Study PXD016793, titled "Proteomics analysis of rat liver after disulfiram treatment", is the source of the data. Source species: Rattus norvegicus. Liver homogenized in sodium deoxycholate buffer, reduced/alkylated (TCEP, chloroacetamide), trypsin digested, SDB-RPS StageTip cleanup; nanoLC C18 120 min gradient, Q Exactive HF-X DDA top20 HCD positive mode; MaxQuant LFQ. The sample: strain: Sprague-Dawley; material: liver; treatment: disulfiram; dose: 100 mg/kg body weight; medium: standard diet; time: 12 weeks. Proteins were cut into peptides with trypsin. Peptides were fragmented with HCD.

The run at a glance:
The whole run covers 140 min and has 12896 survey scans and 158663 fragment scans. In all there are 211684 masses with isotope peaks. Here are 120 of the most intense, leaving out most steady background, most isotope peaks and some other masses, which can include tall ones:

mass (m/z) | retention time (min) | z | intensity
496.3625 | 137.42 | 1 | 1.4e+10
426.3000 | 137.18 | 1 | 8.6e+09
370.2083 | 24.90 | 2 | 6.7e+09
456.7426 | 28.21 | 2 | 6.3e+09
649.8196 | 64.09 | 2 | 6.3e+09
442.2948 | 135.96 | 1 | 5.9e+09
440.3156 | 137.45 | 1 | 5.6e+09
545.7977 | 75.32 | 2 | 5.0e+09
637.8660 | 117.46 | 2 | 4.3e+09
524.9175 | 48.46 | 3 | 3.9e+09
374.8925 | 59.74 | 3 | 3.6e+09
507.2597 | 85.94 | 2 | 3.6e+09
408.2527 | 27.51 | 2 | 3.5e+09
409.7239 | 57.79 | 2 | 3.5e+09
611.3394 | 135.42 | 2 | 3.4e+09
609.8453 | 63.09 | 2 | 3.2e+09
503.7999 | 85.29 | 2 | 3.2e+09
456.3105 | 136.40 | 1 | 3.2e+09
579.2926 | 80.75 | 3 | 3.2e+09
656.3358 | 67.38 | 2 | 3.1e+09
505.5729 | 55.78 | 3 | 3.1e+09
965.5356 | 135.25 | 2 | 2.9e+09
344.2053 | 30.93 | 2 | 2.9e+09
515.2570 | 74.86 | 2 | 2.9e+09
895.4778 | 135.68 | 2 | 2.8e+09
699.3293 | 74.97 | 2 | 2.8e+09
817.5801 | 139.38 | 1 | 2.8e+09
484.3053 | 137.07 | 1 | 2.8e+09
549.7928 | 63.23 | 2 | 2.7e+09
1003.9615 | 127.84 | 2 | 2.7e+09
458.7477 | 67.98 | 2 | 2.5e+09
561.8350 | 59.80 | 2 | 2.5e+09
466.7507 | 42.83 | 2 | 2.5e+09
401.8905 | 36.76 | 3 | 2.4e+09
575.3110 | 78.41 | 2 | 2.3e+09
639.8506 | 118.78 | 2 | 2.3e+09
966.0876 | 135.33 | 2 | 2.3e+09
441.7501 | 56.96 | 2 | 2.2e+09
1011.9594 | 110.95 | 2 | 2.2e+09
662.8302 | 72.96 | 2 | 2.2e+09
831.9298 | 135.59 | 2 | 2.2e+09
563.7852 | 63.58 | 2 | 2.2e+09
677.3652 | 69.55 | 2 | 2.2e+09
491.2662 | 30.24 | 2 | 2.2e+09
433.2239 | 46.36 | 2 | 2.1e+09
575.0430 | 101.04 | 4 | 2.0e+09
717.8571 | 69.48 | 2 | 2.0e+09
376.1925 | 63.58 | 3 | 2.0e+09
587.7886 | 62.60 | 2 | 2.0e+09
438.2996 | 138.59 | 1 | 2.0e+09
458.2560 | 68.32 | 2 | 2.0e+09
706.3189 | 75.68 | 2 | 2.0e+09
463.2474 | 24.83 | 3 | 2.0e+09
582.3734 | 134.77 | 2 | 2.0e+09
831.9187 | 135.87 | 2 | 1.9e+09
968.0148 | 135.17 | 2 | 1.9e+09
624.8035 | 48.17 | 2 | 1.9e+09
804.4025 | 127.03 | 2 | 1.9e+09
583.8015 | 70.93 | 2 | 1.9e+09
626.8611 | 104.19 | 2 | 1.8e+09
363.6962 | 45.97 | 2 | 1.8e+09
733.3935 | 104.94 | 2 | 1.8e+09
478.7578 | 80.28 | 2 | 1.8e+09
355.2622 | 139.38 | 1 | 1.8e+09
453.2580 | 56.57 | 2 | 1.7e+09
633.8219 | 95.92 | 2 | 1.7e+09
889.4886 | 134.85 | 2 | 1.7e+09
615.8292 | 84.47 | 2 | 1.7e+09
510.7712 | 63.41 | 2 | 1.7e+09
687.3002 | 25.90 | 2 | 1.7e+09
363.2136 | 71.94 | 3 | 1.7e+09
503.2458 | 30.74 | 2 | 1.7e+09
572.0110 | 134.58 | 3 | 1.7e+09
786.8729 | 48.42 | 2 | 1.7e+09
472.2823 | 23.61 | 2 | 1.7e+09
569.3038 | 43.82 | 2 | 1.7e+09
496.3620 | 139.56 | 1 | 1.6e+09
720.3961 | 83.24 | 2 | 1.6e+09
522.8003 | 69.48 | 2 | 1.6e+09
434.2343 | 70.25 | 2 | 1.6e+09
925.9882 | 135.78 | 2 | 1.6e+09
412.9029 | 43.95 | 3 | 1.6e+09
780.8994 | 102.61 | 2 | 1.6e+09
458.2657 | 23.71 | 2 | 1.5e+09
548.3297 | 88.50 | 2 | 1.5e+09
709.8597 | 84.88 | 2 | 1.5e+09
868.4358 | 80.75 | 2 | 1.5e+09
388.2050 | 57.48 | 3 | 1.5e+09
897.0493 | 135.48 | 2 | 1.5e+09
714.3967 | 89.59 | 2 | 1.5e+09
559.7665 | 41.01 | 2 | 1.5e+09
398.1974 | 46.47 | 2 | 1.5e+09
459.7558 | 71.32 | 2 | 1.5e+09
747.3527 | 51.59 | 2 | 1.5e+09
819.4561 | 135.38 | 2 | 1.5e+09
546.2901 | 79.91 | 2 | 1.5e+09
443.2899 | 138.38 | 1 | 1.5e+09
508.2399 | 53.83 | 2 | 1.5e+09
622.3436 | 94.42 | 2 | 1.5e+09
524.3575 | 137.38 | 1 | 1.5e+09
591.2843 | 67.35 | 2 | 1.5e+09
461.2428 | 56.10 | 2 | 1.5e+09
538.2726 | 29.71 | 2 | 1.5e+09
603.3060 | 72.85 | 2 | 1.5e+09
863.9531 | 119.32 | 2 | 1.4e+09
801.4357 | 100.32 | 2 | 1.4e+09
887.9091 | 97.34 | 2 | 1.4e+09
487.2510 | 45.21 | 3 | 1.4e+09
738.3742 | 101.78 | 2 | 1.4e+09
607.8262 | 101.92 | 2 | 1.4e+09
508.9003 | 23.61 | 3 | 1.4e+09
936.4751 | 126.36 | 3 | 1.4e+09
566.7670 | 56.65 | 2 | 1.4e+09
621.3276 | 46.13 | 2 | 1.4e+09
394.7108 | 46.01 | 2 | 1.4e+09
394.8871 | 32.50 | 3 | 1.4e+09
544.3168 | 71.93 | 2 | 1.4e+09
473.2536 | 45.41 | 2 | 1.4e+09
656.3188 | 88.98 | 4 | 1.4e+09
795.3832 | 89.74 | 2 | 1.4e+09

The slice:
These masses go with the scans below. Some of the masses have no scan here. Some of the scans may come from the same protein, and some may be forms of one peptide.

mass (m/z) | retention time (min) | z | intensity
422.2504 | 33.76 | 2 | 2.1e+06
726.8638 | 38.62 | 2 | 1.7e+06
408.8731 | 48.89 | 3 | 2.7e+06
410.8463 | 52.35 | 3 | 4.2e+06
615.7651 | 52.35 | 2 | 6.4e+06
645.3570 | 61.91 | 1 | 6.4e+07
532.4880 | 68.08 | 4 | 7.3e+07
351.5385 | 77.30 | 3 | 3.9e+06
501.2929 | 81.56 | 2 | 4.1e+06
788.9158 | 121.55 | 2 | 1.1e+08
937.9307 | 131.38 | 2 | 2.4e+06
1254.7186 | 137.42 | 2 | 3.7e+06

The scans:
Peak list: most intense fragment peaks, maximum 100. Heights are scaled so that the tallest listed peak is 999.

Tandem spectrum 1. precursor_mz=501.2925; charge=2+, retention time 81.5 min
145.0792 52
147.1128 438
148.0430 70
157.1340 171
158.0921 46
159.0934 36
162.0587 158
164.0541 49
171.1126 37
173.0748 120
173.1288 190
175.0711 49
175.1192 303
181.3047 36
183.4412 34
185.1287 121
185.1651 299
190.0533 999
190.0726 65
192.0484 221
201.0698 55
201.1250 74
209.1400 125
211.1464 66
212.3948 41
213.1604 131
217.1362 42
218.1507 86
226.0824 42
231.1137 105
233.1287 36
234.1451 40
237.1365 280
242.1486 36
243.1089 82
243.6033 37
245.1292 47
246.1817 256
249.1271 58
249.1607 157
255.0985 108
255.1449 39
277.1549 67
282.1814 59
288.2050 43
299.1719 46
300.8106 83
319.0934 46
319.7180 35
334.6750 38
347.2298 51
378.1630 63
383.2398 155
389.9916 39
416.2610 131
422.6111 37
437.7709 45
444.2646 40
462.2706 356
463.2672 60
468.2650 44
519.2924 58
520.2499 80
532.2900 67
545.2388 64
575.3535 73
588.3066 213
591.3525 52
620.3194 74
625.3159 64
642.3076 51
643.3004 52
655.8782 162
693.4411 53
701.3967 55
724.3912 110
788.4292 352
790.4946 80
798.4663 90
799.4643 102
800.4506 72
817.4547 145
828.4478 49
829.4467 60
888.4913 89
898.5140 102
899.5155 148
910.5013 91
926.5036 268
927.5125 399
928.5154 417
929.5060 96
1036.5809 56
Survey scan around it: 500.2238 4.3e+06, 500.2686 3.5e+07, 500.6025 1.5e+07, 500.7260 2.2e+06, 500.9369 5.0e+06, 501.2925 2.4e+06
Explained peaks: y1 (147.1128) | y2 (218.1507) | y4 (462.2706) | y5 (575.3535) | y7 (817.4547) | y8 (888.4913) | b2 (185.1287) | b3 (299.1719) | y2-NH3 (201.1250) | a2 (157.1340)
Best hit: LANQLPFAK (very likely)
Protein: Armadillo repeat-containing protein 10 (Armc10, B1WBW4)
Another precursor seems to contribute: VLSIGDGIAR/2 at m/z 500.79, with y1 (175.1192) | b2 (213.1604) | y4 (416.2610) | y6 (588.3066) | y7 (701.3967) | y8 (788.4292)

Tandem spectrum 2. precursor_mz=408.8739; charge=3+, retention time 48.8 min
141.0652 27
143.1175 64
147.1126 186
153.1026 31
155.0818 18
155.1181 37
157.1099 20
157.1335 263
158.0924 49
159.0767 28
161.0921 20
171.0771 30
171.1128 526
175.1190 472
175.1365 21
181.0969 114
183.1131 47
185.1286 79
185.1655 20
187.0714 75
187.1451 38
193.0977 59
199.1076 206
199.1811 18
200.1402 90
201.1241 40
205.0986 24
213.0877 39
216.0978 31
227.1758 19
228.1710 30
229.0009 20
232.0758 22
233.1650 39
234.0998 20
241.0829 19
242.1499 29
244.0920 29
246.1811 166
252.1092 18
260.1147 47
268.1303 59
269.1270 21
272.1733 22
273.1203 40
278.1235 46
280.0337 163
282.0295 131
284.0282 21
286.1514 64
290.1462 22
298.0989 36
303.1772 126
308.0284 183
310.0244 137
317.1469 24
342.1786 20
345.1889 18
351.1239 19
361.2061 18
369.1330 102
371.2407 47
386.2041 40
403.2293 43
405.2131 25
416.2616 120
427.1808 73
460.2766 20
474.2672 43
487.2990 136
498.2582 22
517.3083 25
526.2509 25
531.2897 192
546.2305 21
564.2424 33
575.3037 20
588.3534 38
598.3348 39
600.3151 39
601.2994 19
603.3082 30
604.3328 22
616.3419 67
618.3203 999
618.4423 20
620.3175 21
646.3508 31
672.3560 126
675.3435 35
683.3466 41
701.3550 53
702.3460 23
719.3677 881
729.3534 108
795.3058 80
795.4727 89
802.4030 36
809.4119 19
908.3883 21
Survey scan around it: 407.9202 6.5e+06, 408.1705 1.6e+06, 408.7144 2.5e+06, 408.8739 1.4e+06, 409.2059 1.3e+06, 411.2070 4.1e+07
Explained peaks: y1 (147.1126) | y2 (246.1811) | y3 (361.2061) | y4 (460.2766) | y5 (575.3037) | y6 (672.3560) | y7 (809.4119) | y7++ (405.2131) | b2 (185.1286) | a2 (157.1335) | a3 (228.1710)
Best hit: ALAC(+57.02)HPDVDVK (very likely)
Protein: Armadillo repeat-containing protein 10 (Armc10, B1WBW4)

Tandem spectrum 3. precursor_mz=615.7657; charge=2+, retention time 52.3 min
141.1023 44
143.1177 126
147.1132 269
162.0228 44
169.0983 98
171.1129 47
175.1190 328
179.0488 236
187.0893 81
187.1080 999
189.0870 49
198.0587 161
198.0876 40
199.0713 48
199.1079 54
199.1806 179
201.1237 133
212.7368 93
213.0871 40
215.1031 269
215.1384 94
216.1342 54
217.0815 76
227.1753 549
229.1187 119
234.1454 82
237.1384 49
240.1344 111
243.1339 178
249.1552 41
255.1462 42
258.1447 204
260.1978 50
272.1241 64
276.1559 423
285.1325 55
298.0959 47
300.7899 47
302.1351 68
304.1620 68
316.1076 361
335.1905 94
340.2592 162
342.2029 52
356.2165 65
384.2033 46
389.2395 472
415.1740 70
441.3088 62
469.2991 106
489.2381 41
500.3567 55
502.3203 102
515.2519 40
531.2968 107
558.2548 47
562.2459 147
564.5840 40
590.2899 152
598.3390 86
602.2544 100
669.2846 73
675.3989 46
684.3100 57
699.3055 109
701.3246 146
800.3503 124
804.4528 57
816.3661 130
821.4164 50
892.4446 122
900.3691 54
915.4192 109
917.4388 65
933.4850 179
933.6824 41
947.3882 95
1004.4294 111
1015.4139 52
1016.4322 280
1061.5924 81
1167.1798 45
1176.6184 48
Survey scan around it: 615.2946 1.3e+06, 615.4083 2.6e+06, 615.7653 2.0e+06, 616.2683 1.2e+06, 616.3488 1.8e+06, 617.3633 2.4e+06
Explained peaks: y1 (179.0488) | y2 (316.1076) | y3 (415.1740) | y4 (562.2459) | y5 (699.3055) | y6 (800.3503) | y8 (1016.4322) | y9++ (558.2548) | b2 (215.1031) | b3 (302.1351) | b6 (669.2846) | b8 (915.4192) | y2-H2O (298.0959) | a2 (187.1080) | int. HFV (384.2033)
Best hit: DVSETHFVHC(+57.02) (near certain)
Protein: Insulin-like growth factor-binding protein complex acid labile subunit (Igfals, P35859)
Another precursor seems to contribute: GIKEEVQLTSK/2 at m/z 616.35, with y1 (147.1132) | b2 (171.1129) | y2 (234.1454) | y3 (335.1905) | y7 (804.4528) | y8 (933.4850) | y9 (1061.5924)

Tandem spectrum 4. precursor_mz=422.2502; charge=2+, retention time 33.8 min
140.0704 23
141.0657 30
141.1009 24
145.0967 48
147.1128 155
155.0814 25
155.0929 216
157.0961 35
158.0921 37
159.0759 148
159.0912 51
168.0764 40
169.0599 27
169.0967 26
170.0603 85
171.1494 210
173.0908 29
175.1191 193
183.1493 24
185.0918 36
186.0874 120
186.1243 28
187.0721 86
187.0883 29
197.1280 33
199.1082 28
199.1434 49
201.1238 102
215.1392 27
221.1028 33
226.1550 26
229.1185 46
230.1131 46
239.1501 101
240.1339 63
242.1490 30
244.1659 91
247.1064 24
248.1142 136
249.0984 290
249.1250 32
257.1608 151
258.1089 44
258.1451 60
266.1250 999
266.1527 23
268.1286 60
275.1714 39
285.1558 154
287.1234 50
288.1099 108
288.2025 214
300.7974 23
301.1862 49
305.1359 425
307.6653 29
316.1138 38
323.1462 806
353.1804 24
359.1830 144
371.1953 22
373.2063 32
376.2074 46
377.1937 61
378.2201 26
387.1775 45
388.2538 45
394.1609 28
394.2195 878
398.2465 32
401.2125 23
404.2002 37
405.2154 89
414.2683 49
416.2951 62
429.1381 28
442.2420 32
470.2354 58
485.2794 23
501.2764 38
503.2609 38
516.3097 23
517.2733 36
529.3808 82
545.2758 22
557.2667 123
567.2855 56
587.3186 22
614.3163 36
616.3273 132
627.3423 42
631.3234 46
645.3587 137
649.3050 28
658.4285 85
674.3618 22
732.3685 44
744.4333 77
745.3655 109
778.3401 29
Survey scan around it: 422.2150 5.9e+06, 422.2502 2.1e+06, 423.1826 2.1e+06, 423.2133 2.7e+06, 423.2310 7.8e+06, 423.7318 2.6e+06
Explained peaks: y1 (147.1128) | y2 (275.1714) | y3 (388.2538) | y4 (516.3097) | y5 (645.3587) | y6 (744.4333) | b2 (199.1434) | y2-H2O (257.1608) | y2-NH3 (258.1451) | y5-H2O (627.3423) | a2 (171.1494)
Best hit: VVEQLQK (very likely)
Protein: DNA polymerase beta (Polb, P06766)

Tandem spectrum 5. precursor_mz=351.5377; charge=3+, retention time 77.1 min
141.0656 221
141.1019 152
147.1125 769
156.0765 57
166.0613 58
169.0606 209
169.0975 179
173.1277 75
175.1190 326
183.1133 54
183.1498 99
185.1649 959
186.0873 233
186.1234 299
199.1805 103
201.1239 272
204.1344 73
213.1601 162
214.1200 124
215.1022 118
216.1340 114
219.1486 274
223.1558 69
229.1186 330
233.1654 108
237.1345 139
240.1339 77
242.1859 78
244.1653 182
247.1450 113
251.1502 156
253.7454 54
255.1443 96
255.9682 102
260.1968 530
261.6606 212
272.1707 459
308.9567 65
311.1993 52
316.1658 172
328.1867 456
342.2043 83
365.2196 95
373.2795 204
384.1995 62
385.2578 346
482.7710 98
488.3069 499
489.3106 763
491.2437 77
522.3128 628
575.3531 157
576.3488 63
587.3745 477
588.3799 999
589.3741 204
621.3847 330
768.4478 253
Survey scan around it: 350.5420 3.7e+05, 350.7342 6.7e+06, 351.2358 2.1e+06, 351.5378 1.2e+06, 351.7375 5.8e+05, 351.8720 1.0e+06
Explained peaks: y1 (175.1190) | y2 (272.1707) | y3 (385.2578) | y4 (522.3128) | y4++ (261.6606) | y5 (621.3847) | y5++ (311.1993) | y6 (768.4478) | b2 (186.0873) | y2-NH3 (255.1443) | y8-NH3++ (482.7710) | b2-NH3 (169.0606)
Best hit: ANVFVHLPR (near certain)
Protein: Insulin-like growth factor-binding protein complex acid labile subunit (Igfals, P35859)

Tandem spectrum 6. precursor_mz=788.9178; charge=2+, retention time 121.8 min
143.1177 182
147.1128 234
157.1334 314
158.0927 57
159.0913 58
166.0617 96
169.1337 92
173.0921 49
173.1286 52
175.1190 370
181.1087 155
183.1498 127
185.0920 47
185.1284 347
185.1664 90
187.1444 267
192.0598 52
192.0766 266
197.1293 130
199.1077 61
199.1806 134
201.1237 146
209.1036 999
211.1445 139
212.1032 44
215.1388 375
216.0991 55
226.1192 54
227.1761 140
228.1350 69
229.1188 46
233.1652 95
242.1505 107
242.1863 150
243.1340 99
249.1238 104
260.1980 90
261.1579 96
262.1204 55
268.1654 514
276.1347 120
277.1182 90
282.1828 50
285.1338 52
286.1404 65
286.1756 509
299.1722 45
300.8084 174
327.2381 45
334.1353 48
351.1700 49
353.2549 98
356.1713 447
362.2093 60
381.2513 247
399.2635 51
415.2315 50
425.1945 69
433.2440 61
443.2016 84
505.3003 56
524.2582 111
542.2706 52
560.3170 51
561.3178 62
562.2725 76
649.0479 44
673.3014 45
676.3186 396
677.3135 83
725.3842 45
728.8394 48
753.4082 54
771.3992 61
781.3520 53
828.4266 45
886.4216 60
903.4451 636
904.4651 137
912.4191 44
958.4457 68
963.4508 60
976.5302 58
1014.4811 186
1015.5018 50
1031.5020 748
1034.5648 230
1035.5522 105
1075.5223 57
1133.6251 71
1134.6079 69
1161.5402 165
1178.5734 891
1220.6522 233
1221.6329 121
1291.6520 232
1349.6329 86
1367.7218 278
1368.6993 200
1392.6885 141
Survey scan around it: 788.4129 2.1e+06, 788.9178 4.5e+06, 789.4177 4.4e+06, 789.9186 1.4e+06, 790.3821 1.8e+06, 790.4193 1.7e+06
Explained peaks: y1 (175.1190) | y4 (562.2725) | y5 (676.3186) | y7 (903.4451) | y8 (1031.5020) | y9 (1178.5734) | y10 (1291.6520) | y11 (1392.6885) | b2 (185.1284) | b3 (286.1756) | b4 (399.2635) | y1-NH3 (158.0927) | y7-NH3 (886.4216) | y8-NH3 (1014.4811) | y9-NH3 (1161.5402) | b3-H2O (268.1654) | b4-H2O (381.2513) | b7-NH3 (771.3992) | a2 (157.1334) | int. TLF (362.2093)
Best hit: ALTLFQNINNC(+57.02)LR (near certain)
Protein: Armadillo repeat-containing protein 10 (Armc10, B1WBW4)

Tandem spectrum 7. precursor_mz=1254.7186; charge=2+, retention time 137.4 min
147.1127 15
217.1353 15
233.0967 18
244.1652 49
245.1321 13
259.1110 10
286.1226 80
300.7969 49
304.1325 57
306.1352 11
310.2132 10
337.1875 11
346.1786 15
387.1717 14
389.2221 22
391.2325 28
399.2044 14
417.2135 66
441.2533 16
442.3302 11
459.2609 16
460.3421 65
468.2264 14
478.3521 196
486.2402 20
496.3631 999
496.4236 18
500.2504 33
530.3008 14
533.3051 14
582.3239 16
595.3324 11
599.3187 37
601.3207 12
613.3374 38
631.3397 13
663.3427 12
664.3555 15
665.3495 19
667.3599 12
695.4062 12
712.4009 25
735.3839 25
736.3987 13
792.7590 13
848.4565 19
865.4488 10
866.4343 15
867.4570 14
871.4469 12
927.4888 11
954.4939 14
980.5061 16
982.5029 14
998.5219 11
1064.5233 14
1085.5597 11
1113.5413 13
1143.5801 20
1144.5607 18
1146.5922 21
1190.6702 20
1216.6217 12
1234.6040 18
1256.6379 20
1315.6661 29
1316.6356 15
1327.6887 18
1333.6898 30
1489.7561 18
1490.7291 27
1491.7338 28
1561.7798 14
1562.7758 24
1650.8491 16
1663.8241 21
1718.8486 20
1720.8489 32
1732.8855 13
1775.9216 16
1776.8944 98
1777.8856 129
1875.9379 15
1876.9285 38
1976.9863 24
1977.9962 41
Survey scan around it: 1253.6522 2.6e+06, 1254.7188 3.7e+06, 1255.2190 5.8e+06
Explained peaks: no ion series assigned
Best hit: no peptide assigned

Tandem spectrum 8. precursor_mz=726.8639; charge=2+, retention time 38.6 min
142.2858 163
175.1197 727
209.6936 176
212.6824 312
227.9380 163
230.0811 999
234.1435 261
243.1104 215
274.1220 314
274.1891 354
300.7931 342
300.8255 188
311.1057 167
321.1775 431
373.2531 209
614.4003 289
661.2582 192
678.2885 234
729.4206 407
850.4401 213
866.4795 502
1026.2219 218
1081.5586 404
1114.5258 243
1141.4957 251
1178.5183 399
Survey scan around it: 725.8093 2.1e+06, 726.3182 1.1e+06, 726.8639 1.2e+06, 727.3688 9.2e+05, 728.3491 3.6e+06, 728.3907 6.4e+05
Explained peaks: y1 (175.1197) | y2 (274.1891) | y3 (373.2531) | y5 (614.4003) | y6 (729.4206) | y7 (866.4795) | y9 (1081.5586) | b3 (243.1104)
Best hit: GGQESQHDQLVVR (near certain)
Protein: Golgi membrane protein 1 (Golm1, A0ABK0M4C4)

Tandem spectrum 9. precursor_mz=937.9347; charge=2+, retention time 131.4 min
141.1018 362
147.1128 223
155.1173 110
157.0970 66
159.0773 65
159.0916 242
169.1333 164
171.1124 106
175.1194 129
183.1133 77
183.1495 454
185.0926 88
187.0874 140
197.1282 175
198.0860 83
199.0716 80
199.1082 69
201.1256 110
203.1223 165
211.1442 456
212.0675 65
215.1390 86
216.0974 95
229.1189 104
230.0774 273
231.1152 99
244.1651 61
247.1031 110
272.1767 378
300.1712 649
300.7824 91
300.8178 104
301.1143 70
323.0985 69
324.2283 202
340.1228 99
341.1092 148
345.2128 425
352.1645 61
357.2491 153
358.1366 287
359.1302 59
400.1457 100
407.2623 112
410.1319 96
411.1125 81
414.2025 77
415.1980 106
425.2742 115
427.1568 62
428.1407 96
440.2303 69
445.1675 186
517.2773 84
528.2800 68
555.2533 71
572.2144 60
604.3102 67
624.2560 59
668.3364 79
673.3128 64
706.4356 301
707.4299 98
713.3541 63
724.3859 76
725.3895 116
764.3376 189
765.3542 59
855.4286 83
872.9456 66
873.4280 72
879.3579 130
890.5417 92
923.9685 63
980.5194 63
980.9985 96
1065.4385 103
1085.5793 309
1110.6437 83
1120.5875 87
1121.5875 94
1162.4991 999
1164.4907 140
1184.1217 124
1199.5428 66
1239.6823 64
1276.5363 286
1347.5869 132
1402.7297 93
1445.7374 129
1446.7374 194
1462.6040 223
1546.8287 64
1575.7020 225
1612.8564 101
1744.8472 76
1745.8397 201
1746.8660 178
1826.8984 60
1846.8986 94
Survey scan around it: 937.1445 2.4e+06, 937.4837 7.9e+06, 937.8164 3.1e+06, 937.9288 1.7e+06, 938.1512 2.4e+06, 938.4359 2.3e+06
Explained peaks: y1 (147.1128) | y3 (357.2491) | y4 (517.2773) | y5 (604.3102) | y6 (764.3376) | y7 (879.3579) | y8 (1065.4385) | y9 (1162.4991) | y10 (1276.5363) | y11 (1347.5869) | y12 (1462.6040) | y13 (1575.7020) | b2 (300.1712) | b4 (528.2800) | b6 (713.3541) | a2 (272.1767) | int. DAN (301.1143) | int. WLD (415.1980) | imm. W (159.0916)
Best hit: LWLDANPWDC(+57.02)SC(+57.02)PLK (near certain)
Protein: Insulin-like growth factor-binding protein complex acid labile subunit (Igfals, P35859)

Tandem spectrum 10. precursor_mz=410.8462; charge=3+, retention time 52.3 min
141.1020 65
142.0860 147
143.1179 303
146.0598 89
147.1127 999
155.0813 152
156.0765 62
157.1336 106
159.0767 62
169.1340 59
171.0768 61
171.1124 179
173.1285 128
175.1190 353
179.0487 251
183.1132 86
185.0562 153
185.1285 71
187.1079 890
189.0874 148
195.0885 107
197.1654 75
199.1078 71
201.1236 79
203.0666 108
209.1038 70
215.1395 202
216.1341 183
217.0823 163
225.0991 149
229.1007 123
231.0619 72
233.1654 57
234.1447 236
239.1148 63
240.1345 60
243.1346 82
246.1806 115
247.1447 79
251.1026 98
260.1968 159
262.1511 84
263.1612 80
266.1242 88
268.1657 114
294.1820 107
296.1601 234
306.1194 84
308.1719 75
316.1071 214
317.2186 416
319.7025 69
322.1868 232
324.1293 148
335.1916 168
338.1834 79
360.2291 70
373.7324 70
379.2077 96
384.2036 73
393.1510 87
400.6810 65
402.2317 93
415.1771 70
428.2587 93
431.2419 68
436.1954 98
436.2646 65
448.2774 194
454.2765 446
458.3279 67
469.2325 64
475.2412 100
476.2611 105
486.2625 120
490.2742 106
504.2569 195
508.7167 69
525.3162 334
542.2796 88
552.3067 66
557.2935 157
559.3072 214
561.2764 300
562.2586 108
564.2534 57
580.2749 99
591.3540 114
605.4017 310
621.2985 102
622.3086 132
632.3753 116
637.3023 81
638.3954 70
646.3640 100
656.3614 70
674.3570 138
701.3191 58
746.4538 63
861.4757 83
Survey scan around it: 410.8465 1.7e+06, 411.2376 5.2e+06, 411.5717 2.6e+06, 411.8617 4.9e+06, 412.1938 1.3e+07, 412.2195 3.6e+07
Same neutral mass as scan 3, at another charge and at about the same time. The peaks in common include scan 3's y1, y2 and y3.
Explained peaks: y1 (179.0487) | y2 (316.1071) | y3 (415.1771) | y6++ (400.6810) | y8++ (508.7167) | a2 (187.1079)
Best hit: DVSETHFVHC(+57.02) (very likely)
Protein: Insulin-like growth factor-binding protein complex acid labile subunit (Igfals, P35859)

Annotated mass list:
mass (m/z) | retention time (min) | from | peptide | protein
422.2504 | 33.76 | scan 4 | VVEQLQK | Polb
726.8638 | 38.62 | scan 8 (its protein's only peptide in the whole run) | GGQESQHDQLVVR | Golm1 (rests on one peptide)
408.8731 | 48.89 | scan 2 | ALAC(+57.02)HPDVDVK | Armc10
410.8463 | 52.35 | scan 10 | DVSETHFVHC(+57.02) | Igfals
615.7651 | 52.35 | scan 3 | DVSETHFVHC(+57.02) | Igfals
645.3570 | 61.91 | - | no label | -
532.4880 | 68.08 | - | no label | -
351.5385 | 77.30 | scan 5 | ANVFVHLPR | Igfals
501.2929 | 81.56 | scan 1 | LANQLPFAK | Armc10
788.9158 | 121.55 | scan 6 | ALTLFQNINNC(+57.02)LR | Armc10
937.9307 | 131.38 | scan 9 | LWLDANPWDC(+57.02)SC(+57.02)PLK | Igfals
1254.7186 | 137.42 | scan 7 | no label | -

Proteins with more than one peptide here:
- Scans 1, 2 and 6: 3 peptides of Armadillo repeat-containing protein 10 (Armc10, B1WBW4). These scans cover residues 243-255, 260-268 and 286-296 of its 306 residues.
- Scans 3, 5, 9 and 10: 3 peptides of Insulin-like growth factor-binding protein complex acid labile subunit (Igfals, P35859). These scans cover residues 235-243, 530-544 and 594-603 of its 603 residues.